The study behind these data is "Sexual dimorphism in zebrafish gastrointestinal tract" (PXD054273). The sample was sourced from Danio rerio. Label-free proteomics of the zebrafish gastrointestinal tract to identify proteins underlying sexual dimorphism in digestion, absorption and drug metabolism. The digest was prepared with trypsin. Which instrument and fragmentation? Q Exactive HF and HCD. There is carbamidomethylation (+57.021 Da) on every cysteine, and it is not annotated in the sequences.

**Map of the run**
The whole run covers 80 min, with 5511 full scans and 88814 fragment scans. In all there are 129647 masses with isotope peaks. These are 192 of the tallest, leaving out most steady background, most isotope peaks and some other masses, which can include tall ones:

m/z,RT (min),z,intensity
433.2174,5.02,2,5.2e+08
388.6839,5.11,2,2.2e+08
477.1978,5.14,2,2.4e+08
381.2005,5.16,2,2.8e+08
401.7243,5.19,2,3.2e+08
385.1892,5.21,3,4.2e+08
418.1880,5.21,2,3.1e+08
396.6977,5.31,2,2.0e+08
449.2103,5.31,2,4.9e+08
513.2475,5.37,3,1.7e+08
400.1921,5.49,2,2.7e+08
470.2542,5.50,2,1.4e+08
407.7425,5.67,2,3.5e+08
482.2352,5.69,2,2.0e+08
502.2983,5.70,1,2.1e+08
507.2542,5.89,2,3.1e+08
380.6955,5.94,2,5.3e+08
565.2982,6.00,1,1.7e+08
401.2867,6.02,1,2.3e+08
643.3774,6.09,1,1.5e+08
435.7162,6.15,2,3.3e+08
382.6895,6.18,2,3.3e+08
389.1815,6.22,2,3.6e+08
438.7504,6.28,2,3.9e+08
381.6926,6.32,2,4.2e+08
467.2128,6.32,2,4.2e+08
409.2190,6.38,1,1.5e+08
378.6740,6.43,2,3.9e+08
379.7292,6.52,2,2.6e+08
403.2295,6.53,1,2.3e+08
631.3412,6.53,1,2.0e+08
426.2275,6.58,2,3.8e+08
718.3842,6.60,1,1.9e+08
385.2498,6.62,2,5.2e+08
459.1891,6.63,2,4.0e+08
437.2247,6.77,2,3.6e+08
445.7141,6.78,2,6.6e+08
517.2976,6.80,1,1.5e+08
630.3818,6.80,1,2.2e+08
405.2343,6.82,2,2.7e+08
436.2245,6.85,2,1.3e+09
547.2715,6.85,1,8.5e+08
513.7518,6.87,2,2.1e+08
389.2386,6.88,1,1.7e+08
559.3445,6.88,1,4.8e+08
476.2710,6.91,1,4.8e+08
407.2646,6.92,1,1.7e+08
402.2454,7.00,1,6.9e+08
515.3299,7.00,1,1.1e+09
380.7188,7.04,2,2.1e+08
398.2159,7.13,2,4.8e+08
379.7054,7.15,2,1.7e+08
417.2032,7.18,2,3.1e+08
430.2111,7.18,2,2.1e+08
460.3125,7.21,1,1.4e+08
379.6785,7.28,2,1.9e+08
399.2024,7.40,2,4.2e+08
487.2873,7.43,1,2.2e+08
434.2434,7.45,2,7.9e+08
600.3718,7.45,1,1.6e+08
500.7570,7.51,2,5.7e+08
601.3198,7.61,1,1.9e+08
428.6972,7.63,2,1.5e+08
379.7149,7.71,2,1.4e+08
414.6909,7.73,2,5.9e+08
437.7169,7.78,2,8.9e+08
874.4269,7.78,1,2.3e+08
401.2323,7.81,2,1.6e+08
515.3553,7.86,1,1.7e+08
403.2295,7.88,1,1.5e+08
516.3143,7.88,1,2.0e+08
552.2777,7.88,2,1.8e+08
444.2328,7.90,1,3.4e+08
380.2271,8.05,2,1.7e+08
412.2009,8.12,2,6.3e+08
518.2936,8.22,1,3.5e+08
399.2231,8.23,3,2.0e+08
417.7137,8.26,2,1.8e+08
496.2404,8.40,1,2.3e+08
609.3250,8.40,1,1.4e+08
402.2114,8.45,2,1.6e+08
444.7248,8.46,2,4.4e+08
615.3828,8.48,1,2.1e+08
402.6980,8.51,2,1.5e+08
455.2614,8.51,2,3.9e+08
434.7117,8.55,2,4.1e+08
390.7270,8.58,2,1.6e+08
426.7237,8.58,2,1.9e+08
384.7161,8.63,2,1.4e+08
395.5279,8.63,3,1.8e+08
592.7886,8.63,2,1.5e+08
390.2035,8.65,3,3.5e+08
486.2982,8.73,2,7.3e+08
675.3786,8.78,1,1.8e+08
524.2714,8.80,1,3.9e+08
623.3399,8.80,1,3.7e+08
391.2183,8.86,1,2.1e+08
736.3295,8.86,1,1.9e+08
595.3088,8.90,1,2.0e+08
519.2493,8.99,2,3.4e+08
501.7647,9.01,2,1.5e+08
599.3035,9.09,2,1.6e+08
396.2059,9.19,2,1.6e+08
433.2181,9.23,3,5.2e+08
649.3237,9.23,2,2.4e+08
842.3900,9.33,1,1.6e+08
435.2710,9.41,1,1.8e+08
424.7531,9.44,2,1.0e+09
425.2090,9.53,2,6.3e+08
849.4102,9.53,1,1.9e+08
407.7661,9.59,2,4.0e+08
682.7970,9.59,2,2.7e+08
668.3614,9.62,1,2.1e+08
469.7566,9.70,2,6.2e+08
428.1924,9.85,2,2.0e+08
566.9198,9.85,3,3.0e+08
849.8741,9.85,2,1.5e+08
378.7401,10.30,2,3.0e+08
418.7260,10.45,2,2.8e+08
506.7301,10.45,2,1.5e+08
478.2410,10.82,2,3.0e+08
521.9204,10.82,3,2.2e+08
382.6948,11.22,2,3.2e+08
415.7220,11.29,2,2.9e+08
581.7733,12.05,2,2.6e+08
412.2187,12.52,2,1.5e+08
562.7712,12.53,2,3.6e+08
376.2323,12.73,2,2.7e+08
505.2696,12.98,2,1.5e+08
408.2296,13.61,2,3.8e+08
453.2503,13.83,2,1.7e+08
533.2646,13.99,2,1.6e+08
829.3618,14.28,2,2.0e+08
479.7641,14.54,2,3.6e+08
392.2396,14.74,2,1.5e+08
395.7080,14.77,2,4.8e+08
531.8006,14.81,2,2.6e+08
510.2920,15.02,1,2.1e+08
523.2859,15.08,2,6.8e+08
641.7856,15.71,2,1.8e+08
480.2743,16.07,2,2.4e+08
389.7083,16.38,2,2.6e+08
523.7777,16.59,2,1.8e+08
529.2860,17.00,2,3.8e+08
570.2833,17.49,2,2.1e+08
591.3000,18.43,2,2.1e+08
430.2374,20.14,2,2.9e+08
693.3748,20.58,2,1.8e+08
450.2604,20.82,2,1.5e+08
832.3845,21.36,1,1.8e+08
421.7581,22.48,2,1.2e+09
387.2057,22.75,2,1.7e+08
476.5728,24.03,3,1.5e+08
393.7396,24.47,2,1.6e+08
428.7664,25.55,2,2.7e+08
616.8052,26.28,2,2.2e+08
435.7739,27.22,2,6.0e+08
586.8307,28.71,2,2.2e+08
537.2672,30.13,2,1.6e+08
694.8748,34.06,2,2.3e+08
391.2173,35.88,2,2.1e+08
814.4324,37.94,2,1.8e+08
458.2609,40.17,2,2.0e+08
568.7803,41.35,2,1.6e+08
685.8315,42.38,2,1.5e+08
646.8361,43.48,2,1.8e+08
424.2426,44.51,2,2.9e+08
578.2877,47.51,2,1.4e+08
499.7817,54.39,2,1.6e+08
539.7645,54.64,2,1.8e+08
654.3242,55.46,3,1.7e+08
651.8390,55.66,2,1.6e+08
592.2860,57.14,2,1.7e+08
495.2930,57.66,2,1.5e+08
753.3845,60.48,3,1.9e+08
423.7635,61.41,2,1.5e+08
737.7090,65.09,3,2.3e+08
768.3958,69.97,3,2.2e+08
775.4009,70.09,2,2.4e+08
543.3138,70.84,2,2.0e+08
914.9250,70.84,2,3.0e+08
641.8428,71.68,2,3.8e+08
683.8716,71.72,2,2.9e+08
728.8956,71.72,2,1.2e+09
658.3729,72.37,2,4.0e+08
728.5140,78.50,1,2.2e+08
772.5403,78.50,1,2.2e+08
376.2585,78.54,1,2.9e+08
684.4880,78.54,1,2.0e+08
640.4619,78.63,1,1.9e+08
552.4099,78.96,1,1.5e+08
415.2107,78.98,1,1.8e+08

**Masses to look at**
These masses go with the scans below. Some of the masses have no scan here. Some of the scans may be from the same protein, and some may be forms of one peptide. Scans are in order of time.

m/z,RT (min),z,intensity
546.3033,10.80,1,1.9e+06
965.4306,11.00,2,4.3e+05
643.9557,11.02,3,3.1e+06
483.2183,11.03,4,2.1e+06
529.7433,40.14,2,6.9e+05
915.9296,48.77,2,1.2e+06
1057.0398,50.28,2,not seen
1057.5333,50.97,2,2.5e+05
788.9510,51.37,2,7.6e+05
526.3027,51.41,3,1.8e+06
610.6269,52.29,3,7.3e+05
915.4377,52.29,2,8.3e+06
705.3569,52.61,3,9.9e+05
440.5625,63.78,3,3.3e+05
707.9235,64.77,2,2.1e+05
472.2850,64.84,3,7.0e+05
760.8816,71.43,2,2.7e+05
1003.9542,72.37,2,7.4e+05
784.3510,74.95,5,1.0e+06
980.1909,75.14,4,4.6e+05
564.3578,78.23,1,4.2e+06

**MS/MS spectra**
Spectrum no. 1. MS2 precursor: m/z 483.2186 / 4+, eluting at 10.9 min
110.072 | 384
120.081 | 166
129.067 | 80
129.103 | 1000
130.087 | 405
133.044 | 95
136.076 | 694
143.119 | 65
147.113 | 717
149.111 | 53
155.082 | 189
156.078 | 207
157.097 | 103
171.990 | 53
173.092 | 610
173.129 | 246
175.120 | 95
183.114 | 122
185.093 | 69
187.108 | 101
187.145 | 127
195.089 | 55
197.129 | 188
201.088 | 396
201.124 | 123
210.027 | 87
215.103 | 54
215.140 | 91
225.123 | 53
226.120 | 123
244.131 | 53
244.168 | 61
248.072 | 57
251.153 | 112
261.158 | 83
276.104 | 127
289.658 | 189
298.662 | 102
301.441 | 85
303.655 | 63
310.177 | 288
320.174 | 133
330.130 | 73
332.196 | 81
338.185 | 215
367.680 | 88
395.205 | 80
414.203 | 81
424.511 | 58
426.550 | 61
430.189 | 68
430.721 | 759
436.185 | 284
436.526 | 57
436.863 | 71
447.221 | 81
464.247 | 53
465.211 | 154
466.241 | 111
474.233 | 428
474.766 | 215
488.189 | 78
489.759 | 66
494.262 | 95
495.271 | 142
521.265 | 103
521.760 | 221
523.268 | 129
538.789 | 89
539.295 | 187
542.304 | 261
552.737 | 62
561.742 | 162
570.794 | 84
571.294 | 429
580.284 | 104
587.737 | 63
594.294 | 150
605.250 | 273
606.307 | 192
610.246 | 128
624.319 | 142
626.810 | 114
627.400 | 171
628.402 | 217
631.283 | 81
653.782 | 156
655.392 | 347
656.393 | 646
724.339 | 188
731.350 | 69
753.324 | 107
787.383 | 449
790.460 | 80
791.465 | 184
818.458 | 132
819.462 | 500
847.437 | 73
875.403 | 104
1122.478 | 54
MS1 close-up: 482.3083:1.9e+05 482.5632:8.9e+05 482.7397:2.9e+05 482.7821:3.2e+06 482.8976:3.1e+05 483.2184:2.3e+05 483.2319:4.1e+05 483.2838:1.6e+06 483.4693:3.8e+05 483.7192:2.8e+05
Annotation: y1 +K 147.11, y2 +N 261.16, y3 +A 332.20, y4 +D 447.22, y5 +F 594.29, y6 +H 731.35, y8 +GS 875.40, y10 +SC 1122.48, y10++ 561.74, y11++ +S 605.25, y12++ +P 653.78, y12+++ 436.19, b2 +SI 201.12, b3 +H 338.19, b4 +G 395.21, b5 +A 466.24, b6 +G 523.27, b7 +T 624.32, y1-H2O 129.10, y1-NH3 130.09, y2-NH3 244.13, y4-NH3 430.19, y10-H2O++ 552.74, b2-H2O 183.11, b3-H2O 320.17, b7-H2O 606.31, b7-H2O++ 303.66, a2 173.13, a6 495.27, imm. H 110.07, imm. F 120.08, imm. C(cam) 133.04
Hits: {"SIHGAGTPSSCGSHFDANK": "near certain, 99%"}

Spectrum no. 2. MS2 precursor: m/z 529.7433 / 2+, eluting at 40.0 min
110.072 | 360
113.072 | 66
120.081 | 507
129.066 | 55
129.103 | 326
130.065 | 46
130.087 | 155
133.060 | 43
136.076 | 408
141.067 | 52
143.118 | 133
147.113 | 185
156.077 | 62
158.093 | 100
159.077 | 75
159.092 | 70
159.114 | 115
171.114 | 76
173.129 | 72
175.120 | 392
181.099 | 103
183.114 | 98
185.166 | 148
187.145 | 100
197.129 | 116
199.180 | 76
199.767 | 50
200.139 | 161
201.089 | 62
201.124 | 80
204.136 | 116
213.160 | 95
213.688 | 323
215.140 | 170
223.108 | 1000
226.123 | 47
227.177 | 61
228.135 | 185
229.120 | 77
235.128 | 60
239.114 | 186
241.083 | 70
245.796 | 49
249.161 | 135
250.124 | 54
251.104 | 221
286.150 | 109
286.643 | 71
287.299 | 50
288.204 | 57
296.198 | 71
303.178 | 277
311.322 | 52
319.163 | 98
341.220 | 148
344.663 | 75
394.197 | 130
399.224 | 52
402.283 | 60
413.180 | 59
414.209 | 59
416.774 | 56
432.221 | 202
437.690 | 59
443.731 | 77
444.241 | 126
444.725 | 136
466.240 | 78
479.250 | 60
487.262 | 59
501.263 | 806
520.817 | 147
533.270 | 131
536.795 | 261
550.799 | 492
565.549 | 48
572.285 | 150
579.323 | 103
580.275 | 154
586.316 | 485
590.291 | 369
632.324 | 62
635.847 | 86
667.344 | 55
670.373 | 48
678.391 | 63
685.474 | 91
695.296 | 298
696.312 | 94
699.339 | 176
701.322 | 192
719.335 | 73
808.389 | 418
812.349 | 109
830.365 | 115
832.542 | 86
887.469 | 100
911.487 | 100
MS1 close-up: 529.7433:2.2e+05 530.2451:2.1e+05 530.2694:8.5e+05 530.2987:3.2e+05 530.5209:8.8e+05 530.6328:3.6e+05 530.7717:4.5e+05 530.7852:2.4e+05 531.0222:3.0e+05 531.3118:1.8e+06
Annotation: y1 +K 147.11, y2 +G 204.14, y3 +D 319.16, y5 +FN 580.28, y6 +D 695.30, y7 +L 808.39, b2 +SY 251.10, y1-H2O 129.10, y1-NH3 130.09, a2 223.11, imm. F 120.08, imm. Y 136.08
Hits: {"SYLDFNDGK": "very likely, 85%"}

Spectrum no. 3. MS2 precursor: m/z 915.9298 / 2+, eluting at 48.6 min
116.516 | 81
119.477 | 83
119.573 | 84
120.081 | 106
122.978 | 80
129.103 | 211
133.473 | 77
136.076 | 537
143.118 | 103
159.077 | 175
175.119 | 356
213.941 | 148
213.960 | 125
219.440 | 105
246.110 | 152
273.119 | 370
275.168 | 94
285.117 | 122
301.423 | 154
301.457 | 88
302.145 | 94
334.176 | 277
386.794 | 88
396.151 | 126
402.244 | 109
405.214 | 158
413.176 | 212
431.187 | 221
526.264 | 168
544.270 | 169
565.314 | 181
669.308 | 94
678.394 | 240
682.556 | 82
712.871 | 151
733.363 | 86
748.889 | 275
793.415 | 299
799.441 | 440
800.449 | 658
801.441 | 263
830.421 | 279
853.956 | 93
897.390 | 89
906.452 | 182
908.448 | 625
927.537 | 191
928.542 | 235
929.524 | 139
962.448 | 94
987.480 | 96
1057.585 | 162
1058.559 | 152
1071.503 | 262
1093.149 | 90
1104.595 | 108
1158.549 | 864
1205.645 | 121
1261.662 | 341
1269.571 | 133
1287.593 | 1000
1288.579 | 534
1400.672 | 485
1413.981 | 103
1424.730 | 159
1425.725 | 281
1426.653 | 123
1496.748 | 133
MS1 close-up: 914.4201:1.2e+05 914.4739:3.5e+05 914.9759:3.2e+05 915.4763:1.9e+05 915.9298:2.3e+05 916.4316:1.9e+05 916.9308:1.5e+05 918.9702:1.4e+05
Annotation: y1 +R 175.12, y3 +QV 402.24, y4 +Y 565.31, y5 +I 678.39, y6 +D 793.42, y7 +N[Deamidated] 908.45, y8 +Y 1071.50, y9 +S 1158.55, y10 +E 1287.59, y11 +I 1400.67, b2 +SA 159.08, b3 +S 246.11, b5 +GQ 431.19, b6 +I 544.27, y10-H2O 1269.57, b4-H2O 285.12, b5-H2O 413.18, b6-H2O 526.26, int. SGQ 273.12, int. IYQ 405.21, imm. Y 136.08
Hits: {"SASGQIESYN[Deamidated]DIYQVR": "near certain, 99%"}

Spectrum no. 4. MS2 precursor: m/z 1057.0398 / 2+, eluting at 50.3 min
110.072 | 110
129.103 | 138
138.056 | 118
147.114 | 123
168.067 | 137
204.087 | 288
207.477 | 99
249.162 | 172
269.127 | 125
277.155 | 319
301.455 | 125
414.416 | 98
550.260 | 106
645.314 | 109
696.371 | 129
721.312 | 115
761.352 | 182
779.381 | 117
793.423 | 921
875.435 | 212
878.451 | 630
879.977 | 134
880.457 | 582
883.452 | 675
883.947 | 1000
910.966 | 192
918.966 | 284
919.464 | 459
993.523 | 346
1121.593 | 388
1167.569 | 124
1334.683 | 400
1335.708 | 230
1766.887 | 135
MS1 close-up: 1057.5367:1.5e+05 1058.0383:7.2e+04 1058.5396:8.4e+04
Annotation: y1 +K 147.11, y6 696.37, y7 +P 793.42, y8 +S 880.46, y9 +I 993.52, y10 +Q 1121.59, y17++ 883.45, y18++ +A 918.97, b2 +YL 277.16, b7 779.38, y1-H2O 129.10, b7-H2O 761.35, a2 249.16, int. PNG 269.13, int. PSEHV 550.26, imm. H 110.07, y17++ isotope 883.95, y18++ isotope 919.46
Hits: {"YLAPNGYGGVQISPPSEHVK": "very likely, 90%"}

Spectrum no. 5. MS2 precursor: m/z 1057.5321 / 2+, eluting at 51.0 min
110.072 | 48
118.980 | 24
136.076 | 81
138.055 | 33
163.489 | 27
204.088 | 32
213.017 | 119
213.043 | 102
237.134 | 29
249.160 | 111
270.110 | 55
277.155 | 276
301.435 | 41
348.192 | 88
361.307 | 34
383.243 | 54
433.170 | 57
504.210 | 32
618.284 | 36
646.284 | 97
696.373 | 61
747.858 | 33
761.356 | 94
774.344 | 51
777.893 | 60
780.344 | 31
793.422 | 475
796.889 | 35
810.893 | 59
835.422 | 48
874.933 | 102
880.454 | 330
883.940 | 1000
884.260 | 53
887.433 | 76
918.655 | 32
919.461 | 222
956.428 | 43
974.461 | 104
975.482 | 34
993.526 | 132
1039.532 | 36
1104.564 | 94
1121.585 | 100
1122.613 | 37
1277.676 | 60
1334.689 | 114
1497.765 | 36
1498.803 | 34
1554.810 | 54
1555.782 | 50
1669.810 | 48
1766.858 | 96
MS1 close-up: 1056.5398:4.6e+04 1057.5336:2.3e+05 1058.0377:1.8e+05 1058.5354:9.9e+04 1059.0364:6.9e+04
Relative to scan 4, the neutral mass is about 0.98 Da heavier. The peaks in common include scan 4's b2, y6, y7, y8, y9 and y10. Shifted by that mass, divided by the ion's charge: scan 4's y17++ to 883.94, y18++ to 919.46.
Annotation: y3 +HVK 383.24, y6 +PSE 696.37, y7 +P 793.42, y8 +S 880.45, y9 +I 993.53, y10 +Q 1121.59, y12 +GV 1277.68, y13 +G 1334.69, y14 +Y 1497.77, y15 +G 1554.81, y15++ 777.89, y16 +N[Deamidated] 1669.81, y16++ 835.42, y17 +P 1766.86, y17++ 883.94, y18++ +A 919.46, b2 +YL 277.16, b3 +A 348.19, b7 780.34, y10-NH3 1104.56, y17-H2O++ 874.93, b19-H2O++ 975.48, a2 249.16, int. HV 237.13, int. PN[Deamidated]G 270.11, int. PN[Deamidated]GY 433.17, imm. H 110.07, imm. Y 136.08
Hits: {"YLAPN[Deamidated]GYGGVQISPPSEHVK": "near certain, 98%"}

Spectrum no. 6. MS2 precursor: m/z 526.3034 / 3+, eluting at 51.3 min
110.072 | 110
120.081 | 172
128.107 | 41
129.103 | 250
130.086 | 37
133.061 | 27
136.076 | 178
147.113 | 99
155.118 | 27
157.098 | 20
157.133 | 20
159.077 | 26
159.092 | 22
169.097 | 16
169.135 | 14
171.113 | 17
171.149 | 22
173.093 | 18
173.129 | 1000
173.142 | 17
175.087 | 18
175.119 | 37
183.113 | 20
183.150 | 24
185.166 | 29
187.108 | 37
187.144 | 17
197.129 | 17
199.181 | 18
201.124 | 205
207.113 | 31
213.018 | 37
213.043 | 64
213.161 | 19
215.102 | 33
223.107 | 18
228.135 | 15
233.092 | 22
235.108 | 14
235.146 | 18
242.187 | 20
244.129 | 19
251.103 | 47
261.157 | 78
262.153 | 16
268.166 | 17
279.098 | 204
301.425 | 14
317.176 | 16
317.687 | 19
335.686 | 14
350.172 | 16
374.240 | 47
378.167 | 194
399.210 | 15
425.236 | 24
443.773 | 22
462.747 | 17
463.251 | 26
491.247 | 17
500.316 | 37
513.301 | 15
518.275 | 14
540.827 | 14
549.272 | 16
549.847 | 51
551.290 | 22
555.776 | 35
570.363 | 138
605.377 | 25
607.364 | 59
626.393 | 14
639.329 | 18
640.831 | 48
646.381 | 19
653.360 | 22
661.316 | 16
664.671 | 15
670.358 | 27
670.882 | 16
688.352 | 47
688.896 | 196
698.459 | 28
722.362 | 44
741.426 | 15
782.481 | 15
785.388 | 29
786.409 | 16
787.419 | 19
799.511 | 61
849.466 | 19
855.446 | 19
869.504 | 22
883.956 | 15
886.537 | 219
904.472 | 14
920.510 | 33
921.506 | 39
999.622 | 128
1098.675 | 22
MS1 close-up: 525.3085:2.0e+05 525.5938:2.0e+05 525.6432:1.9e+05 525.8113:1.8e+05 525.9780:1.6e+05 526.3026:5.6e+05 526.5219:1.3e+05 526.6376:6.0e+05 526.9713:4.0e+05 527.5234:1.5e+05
Annotation: y1 +K 147.11, y2 +N 261.16, y3 +L 374.24, y5 +PV 570.36, y6 +K 698.46, y7 +T 799.51, y8 +S 886.54, y8++ 443.77, y9 +L 999.62, y9++ 500.32, y10++ +V 549.85, y11++ +D 607.36, y12++ +Y 688.90, b2 +TV 201.12, y1-H2O 129.10, y1-NH3 130.09, y2-NH3 244.13, y7-NH3 782.48, y8-NH3 869.50, b2-H2O 183.11, a2 173.13, int. PV-CO 169.14, int. VL-CO 185.17, int. DV-CO 187.11, int. PV 197.13, int. VL 213.16, int. DV 215.10, int. LN 228.14, int. YD-CO 251.10, int. YD 279.10, int. VYD 378.17, imm. Y 136.08
Hits: {"TVYDVLSTKPVLNK": "near certain, 99%"}

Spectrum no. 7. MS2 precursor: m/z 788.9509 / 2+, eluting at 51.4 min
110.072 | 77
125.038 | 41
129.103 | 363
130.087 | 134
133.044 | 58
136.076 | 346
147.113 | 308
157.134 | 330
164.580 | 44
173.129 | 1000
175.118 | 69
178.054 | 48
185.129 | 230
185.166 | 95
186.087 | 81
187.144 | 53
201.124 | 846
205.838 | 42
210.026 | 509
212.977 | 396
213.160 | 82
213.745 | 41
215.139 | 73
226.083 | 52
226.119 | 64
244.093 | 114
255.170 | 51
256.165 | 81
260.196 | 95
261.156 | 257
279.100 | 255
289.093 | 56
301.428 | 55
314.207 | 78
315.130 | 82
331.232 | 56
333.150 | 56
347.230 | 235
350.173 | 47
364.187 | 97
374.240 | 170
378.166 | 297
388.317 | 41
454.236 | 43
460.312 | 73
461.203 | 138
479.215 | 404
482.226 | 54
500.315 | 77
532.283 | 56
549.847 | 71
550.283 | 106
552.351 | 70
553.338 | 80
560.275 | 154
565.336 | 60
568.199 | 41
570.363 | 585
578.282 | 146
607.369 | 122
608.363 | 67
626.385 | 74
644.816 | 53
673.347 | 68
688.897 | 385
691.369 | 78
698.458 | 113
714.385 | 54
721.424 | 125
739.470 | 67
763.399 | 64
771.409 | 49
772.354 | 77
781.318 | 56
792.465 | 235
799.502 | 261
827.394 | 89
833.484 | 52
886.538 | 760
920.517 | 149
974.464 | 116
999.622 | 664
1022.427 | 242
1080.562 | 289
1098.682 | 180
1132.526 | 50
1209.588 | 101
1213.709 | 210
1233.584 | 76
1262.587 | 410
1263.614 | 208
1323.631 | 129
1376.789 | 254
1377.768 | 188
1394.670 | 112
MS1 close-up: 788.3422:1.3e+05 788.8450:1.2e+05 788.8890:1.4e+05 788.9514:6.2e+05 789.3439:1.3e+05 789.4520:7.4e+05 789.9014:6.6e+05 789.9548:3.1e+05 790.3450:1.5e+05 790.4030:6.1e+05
The same neutral mass as scan 6, in a different charge state and at about the same time. The peaks in common include scan 6's y6, y7, y8, y9, y9++, y10++, y11++ and y12++.
Annotation: y1 +K 147.11, y2 +N 261.16, y3 +L 374.24, y5 +PV 570.36, y6 +K 698.46, y7 +T 799.50, y8 +S 886.54, y9 +L 999.62, y9++ 500.32, y10 +V 1098.68, y10++ 549.85, y11 +D 1213.71, y11++ 607.37, y12 +Y 1376.79, y12++ 688.90, b2 +TV 201.12, b3 +Y 364.19, b4 +D 479.22, b5 +V 578.28, b6 +L 691.37, y1-H2O 129.10, y1-NH3 130.09, y5-NH3 553.34, b4-H2O 461.20, b5-H2O 560.28, a2 173.13, int. VL-CO 185.17, int. VL 213.16, int. YD 279.10, int. VYD 378.17, imm. Y 136.08
Hits: {"TVYDVLSTKPVLNK": "near certain, 99%"}
Probably co-isolated: AIANECQANFISIK, 2+, precursor 789.90. Ions: b2 185.13, b3 256.17, y2 260.20, y3 347.23, y4 460.31, y6 721.42, y7 792.47, y8 920.52, y11 1323.63, y12 1394.67

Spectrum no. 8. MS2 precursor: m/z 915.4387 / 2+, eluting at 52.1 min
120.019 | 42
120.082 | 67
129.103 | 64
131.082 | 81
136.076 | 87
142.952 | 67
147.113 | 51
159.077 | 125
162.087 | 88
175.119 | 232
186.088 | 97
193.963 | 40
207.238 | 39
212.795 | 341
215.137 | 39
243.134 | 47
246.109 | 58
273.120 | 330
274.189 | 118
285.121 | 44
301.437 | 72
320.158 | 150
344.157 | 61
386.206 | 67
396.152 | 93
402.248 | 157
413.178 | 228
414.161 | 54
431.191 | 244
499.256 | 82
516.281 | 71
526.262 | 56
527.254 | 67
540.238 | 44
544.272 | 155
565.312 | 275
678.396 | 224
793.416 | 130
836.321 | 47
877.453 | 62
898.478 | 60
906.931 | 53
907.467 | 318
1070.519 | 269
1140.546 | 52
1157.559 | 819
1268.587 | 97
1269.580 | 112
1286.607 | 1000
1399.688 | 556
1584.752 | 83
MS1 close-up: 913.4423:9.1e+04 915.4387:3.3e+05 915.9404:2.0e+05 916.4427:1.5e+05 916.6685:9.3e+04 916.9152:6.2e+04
Relative to scan 3, this peptide measures about 0.98 Da lighter. Recurring here: that scan's b3, b5, b6, y1, y3, y4, y5 and y6. Shifted by that mass: scan 3's y7 to 907.47, y8 to 1070.52, y9 to 1157.56, y10 to 1286.61, y11 to 1399.69.
Annotation: y1 +R 175.12, y2 +V 274.19, y3 +Q 402.25, y4 +Y 565.31, y5 +I 678.40, y6 +D 793.42, y7 +N 907.47, y8 +Y 1070.52, y9 +S 1157.56, y10 +E 1286.61, y11 +I 1399.69, y13 +GQ 1584.75, b2 +SA 159.08, b3 +S 246.11, b5 +GQ 431.19, b6 +I 544.27, y9-NH3 1140.55, y10-H2O 1268.59, y10-NH3 1269.58, b4-H2O 285.12, b5-H2O 413.18, b5-NH3 414.16, b6-H2O 526.26, b6-NH3 527.25, a2 131.08, a6 516.28, prec-NH3++ 906.93, int. GQ 186.09, int. IE 243.13, int. SGQ 273.12, int. ASGQ 344.16, int. SGQI 386.21, imm. Y 136.08
Hits: {"SASGQIESYNDIYQVR": "near certain, 99%"}

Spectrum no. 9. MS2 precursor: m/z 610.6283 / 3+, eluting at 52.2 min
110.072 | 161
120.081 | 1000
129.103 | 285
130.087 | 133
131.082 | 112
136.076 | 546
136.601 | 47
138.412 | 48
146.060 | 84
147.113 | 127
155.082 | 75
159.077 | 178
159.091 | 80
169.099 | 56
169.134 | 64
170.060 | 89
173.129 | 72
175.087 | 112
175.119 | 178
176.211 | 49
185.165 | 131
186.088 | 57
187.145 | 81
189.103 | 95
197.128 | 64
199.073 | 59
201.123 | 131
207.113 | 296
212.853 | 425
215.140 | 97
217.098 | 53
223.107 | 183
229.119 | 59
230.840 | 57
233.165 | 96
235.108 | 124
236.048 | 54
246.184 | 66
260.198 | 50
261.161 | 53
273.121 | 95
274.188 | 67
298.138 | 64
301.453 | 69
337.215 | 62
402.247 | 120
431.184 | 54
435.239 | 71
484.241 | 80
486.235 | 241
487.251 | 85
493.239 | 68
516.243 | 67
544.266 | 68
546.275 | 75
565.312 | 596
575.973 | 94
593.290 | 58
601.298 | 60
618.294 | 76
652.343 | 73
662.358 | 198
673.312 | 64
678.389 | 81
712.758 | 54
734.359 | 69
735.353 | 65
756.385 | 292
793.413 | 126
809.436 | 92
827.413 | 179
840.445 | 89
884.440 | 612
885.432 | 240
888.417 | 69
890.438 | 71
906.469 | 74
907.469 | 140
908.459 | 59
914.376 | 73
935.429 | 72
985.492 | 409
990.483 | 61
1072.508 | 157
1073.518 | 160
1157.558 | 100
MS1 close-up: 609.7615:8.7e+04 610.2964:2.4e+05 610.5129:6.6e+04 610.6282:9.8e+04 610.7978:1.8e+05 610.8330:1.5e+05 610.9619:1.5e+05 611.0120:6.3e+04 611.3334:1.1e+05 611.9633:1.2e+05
Same neutral mass as scan 8, at another charge and at about the same time. The peaks in common include scan 8's y1, y2, y3, y4, y5, y6, y7 and y9.
Annotation: y1 +R 175.12, y2 +V 274.19, y3 +Q 402.25, y4 +Y 565.31, y5 +I 678.39, y6 +D 793.41, y7 +N 907.47, y9 +SY 1157.56, b2 +SA 159.08, b5 +SGQ 431.18, b6 +I 544.27, b7 +E 673.31, y7-NH3 890.44, y14-H2O++ 827.41, a2 131.08, int. SGQ 273.12, imm. Y 136.08
Hits: {"SASGQIESYNDIYQVR": "near certain, 99%"}

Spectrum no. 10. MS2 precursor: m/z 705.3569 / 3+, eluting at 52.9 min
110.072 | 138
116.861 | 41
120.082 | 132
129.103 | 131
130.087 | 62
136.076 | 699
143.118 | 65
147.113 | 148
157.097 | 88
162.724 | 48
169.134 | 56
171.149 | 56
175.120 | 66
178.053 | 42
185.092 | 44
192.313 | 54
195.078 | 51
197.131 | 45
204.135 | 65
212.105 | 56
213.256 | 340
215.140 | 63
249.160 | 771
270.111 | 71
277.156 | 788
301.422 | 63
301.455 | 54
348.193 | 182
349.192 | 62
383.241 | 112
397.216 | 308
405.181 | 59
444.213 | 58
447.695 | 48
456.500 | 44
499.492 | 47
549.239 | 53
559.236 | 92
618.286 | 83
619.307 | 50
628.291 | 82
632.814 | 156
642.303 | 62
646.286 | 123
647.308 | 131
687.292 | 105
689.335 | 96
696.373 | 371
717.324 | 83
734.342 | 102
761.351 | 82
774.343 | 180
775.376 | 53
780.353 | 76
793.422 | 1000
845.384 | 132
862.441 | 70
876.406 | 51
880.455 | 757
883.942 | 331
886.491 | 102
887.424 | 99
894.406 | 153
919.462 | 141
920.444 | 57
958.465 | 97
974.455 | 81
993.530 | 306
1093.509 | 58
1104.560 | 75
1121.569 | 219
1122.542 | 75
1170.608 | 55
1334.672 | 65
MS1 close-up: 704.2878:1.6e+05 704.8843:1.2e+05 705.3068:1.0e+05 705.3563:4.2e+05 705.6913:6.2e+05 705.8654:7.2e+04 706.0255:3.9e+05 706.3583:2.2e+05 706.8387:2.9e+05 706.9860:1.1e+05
Same neutral mass as scan 5, in a different charge state, but 2 min later. Recurring here: that scan's b3, b7, y3, y6, y7, y8, y17++ and y18++.
Annotation: y1 +K 147.11, y3 +HV 383.24, y6 +PSE 696.37, y7 +P 793.42, y7++ 397.22, y8 +S 880.46, y17++ 883.94, y18++ +A 919.46, b2 +YL 277.16, b3 +A 348.19, b7 780.35, b9 +GG 894.41, y1-H2O 129.10, y1-NH3 130.09, y8-H2O 862.44, a2 249.16, int. GV 157.10, int. SP 185.09, int. PN[Deamidated]G 270.11, imm. H 110.07, imm. Y 136.08
Hits: {"YLAPN[Deamidated]GYGGVQISPPSEHVK": "very likely, 90%"}

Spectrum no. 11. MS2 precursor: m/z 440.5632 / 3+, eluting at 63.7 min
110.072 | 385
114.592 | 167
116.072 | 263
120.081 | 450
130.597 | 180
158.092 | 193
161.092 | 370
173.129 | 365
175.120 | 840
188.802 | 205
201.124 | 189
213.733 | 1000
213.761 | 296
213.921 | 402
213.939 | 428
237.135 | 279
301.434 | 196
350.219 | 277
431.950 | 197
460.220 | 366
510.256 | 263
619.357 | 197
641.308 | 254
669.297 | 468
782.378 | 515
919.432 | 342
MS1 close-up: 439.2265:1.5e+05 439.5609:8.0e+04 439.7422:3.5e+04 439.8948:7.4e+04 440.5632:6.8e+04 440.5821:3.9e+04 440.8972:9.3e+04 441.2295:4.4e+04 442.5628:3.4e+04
Annotation: y1 +R 175.12, y4 +FEW[Dioxidation] 669.30, y5 +L 782.38, y6 +H 919.43, y6++ 460.22, y1-NH3 158.09, a2 161.09, int. VH 237.14, int. IVH 350.22, imm. H 110.07, imm. F 120.08
Hits: {"TSIVHLFEW[Dioxidation]R": "toss-up, 40%"}

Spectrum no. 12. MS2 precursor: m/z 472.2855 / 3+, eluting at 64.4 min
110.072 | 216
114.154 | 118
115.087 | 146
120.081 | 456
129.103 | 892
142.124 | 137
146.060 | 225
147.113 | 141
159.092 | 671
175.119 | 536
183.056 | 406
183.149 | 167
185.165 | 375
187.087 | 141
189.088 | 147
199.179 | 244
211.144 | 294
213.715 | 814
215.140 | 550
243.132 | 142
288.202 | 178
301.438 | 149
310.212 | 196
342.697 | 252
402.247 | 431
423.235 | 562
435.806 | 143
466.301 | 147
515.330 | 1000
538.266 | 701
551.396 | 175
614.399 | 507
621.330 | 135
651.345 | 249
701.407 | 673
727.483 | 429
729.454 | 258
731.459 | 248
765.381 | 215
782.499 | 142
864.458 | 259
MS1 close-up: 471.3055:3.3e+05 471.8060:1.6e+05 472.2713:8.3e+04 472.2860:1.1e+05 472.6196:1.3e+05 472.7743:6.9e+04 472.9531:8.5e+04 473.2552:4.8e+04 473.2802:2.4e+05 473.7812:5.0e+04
Annotation: y1 +R 175.12, y3 +FT 423.24, y4 +D 538.27, y5 +I 651.35, y6 +N 765.38, y7 +V 864.46, b5 551.40, int. PLV 310.21, imm. F 120.08
Hits: {"LKPLVVNIDFTR": "near certain, 99%"}

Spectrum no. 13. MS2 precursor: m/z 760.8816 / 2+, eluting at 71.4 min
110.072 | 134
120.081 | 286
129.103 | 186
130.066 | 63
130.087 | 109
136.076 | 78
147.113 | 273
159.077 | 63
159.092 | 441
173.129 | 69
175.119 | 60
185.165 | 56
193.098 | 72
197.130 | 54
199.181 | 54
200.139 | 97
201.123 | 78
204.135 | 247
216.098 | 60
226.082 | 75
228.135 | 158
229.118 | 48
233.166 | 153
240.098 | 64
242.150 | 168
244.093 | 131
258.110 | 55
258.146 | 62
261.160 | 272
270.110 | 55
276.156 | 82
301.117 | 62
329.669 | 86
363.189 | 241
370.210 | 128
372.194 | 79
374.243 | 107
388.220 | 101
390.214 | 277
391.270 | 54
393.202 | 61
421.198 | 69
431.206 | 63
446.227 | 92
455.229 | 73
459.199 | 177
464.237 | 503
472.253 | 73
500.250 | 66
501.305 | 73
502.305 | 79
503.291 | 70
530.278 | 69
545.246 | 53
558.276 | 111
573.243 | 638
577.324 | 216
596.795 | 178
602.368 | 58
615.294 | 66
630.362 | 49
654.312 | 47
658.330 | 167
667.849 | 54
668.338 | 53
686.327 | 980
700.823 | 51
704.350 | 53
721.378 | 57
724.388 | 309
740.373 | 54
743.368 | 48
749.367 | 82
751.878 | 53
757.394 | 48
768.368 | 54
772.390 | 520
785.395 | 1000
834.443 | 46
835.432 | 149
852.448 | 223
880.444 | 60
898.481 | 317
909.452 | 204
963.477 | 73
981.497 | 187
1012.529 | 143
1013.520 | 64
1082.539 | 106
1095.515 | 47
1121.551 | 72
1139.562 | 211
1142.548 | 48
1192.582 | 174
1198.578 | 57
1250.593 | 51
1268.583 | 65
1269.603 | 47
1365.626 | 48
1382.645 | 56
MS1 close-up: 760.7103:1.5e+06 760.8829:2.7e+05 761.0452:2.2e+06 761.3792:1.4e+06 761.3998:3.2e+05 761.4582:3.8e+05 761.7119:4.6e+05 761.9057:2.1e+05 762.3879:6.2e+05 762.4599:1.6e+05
Annotation: y1 +R 175.12, y5 772.39, y6 +H 909.45, y6++ 455.23, y8 +PW 1192.58, y8++ 596.80, b6 749.37, b2-H2O 197.13, a6 721.38, prec-H2O++ 751.88, imm. H 110.07, imm. W 159.09
Hits: {"LTNPWHPWWQR": "very likely, 90%"}

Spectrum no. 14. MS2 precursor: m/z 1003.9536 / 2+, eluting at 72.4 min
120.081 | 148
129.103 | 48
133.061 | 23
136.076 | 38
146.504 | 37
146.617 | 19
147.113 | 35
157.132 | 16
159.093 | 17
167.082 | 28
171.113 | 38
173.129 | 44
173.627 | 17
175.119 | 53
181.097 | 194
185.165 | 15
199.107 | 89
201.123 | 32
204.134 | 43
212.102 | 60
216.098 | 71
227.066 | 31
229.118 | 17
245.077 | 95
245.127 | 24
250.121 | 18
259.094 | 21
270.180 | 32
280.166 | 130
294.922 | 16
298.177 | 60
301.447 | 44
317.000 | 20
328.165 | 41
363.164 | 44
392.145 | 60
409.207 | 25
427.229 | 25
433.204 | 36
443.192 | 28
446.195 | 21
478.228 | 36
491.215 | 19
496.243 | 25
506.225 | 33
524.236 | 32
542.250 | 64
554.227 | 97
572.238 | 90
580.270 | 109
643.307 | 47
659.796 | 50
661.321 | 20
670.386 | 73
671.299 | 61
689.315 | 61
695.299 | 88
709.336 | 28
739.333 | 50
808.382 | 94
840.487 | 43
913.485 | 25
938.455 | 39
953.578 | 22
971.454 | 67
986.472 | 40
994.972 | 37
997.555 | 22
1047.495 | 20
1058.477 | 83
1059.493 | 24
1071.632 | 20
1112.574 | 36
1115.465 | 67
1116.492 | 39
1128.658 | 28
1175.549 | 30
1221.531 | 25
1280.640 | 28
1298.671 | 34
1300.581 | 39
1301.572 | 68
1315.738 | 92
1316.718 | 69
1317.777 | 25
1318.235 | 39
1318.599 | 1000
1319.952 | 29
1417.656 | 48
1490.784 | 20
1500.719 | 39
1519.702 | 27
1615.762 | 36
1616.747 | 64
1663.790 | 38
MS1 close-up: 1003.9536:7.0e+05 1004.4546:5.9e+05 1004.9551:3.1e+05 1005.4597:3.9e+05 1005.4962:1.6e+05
Relative to scan 2, the neutral mass is about 948.42 Da heavier. The peaks in common include that scan's y1, y2, y5, y6 and y7.
Annotation: y1 +K 147.11, y2 +G 204.13, y4 +ND 433.20, y5 +F 580.27, y6 +D 695.30, y7 +L 808.38, y8 +Y 971.45, y9 +S 1058.48, y10 +Y 1221.53, y11 +P 1318.60, y11++ 659.80, y12 +V 1417.66, y12++ 709.34, y14 +PT 1615.76, b2 +ED 245.08, b3 +F 392.15, b6 +PTV 689.32, y1-H2O 129.10, y11-H2O 1300.58, y11-NH3 1301.57, b2-H2O 227.07, b5-H2O 572.24, b6-H2O 671.30, a6 661.32, int. PT-CO 171.11, int. TV-CO 173.13, int. PT-H2O 181.10, int. PT 199.11, int. TV 201.12, int. LD 229.12, int. FP 245.13, int. PTV-H2O 280.17, int. PTV 298.18, int. PYSYLD 739.33, imm. F 120.08, imm. Y 136.08
Hits: {"EDFPTVPYSYLDFNDGK": "near certain, 99%"}

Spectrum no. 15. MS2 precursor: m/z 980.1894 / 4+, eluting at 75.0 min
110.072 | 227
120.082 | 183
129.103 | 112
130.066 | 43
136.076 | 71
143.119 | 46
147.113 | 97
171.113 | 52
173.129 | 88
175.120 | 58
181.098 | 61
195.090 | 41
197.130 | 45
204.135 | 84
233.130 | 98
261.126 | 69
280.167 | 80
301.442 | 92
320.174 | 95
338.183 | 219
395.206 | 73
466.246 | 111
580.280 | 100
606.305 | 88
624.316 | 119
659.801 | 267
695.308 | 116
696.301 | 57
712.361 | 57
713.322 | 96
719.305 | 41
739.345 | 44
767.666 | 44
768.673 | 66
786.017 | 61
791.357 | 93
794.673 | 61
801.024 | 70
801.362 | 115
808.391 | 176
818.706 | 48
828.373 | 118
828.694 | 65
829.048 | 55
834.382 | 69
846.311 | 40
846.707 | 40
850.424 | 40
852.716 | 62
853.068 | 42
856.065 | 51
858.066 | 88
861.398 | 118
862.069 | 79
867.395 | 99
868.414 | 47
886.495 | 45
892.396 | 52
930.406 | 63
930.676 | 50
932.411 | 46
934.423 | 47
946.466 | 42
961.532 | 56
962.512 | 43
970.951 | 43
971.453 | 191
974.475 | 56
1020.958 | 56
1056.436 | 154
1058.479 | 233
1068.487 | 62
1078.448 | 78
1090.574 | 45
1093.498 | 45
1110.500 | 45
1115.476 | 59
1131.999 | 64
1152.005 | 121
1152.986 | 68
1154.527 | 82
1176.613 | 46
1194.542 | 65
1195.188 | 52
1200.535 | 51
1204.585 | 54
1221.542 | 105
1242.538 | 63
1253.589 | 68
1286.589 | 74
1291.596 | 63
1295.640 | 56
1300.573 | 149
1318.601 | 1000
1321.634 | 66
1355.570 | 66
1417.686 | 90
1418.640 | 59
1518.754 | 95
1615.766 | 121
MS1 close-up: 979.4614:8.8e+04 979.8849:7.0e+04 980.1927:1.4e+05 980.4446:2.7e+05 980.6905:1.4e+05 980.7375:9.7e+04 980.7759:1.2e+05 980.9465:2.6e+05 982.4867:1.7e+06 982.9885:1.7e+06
Relative to scan 14, this peptide measures about 1910.84 Da heavier. The peaks in common include that scan's y6, y8, y9, y10, y11, y11++, y12 and y14.
Annotation: y1 +K 147.11, y2 +G 204.14, y5 +FND 580.28, y6 +D 695.31, y8 +YL 971.45, y9 +S 1058.48, y10 +Y 1221.54, y11 +P 1318.60, y11++ 659.80, y12 +V 1417.69, y14 +PT 1615.77, y22++ 1291.60, y22+++ 861.40, b3 +SIH 338.18, b4 +G 395.21, b5 +A 466.25, b7 +GT 624.32, b9 +PS 808.39, b20++ 1020.96, b21++ +D 1078.45, b21+++ 719.31, b22++ +F 1152.01, b23++ +P 1200.54, b25++ +TV 1300.57, b25+++ 867.40, y1-H2O 129.10, y7-NH3 791.36, b3-H2O 320.17, b7-H2O 606.31, b24-NH3++ 1242.54, a2 173.13, int. HG 195.09, int. VP 197.13, int. PY-CO 233.13, int. PY 261.13, imm. H 110.07, imm. F 120.08, imm. Y 136.08
Hits: {"SIHGAGTPSSCGSHFDANKEDFPTVPYSYLDFNDGK": "near certain, 99%"}

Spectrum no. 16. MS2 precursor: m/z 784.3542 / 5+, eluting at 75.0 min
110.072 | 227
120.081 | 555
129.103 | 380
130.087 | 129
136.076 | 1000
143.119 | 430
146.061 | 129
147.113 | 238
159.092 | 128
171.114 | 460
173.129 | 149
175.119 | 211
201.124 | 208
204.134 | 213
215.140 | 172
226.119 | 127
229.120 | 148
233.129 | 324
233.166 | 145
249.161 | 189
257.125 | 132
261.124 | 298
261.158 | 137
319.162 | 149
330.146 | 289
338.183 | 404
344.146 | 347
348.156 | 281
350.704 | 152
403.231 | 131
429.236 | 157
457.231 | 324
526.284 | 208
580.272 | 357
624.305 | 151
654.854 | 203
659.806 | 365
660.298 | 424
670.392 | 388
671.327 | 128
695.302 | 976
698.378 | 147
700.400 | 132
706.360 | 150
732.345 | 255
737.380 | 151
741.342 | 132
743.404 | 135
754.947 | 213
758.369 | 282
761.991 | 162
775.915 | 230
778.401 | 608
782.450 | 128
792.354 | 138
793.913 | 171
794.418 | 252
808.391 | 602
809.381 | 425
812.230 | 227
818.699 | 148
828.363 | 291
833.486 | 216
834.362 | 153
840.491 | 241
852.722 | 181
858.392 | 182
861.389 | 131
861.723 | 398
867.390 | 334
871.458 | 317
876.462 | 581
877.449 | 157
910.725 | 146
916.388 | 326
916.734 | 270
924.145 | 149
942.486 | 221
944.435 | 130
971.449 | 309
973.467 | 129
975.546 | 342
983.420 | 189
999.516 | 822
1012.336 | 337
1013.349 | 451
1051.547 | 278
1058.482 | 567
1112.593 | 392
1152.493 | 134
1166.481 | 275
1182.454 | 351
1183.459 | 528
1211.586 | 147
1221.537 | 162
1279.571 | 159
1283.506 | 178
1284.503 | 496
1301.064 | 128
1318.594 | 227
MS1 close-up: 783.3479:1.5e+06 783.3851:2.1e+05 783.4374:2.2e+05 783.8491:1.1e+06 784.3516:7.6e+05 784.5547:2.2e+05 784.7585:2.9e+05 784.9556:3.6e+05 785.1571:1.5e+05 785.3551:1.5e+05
Same neutral mass as scan 15, in a different charge state and at about the same time. The peaks in common include that scan's y5, y6, y8, y9, y10, y11, y11++ and y22+++.
Annotation: y1 +K 147.11, y2 +G 204.13, y3 +D 319.16, y5 +FN 580.27, y6 +D 695.30, y6++ 348.16, y8 +YL 971.45, y9 +S 1058.48, y10 +Y 1221.54, y11 +P 1318.59, y11++ 659.81, y22+++ 861.39, b2 +SI 201.12, b3 +H 338.18, b7 624.31, b9 +PS 808.39, b24+++ 834.36, b25+++ +V 867.39, y1-H2O 129.10, y1-NH3 130.09, a2 173.13, imm. H 110.07, imm. F 120.08, imm. Y 136.08
Hits: {"SIHGAGTPSSCGSHFDANKEDFPTVPYSYLDFNDGK": "very likely, 90%"}

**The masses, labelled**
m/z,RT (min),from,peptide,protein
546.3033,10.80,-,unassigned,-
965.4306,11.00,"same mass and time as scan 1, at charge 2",SIHGAGTPSSCGSHFDANK,amy2al2
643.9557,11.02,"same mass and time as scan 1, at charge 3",SIHGAGTPSSCGSHFDANK,amy2al2
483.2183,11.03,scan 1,SIHGAGTPSSCGSHFDANK,amy2al2
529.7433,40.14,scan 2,SYLDFNDGK,amy2al2
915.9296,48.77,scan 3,SASGQIESYN[Deamidated]DIYQVR,amy2al2
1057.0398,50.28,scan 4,YLAPNGYGGVQISPPSEHVK,amy2al2
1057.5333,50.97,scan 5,YLAPN[Deamidated]GYGGVQISPPSEHVK,amy2al2
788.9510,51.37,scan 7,TVYDVLSTKPVLNK,asah1b
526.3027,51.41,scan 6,TVYDVLSTKPVLNK,asah1b
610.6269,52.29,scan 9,SASGQIESYNDIYQVR,amy2al2
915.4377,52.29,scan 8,SASGQIESYNDIYQVR,amy2al2
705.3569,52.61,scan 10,YLAPN[Deamidated]GYGGVQISPPSEHVK,amy2al2
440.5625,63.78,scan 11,TSIVHLFEW[Dioxidation]R (only a guess),"amy2al2, if the peptide is right"
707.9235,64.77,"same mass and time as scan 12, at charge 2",LKPLVVNIDFTR,asah1b
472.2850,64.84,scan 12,LKPLVVNIDFTR,asah1b
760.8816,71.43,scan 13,LTNPWHPWWQR,amy2al2
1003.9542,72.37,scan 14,EDFPTVPYSYLDFNDGK,amy2al2
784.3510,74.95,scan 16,SIHGAGTPSSCGSHFDANKEDFPTVPYSYLDFNDGK,amy2al2
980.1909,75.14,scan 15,SIHGAGTPSSCGSHFDANKEDFPTVPYSYLDFNDGK,amy2al2
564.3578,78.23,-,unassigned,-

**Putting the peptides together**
- Scans 1, 2, 3, 4, 5, 8, 9, 10, 13, 14, 15 and 16: 7 peptides of Alpha-amylase (amy2al2, Q6DHR7). These scans cover residues 46-76, 120-155 and 158-173 of its 512 residues. Scan 11 may belong here too.
- Scans 6, 7 and 12: 2 peptides of Acid ceramidase (asah1b, Q6PH71). These scans cover residues 182-193 and 353-366 of its 395 residues.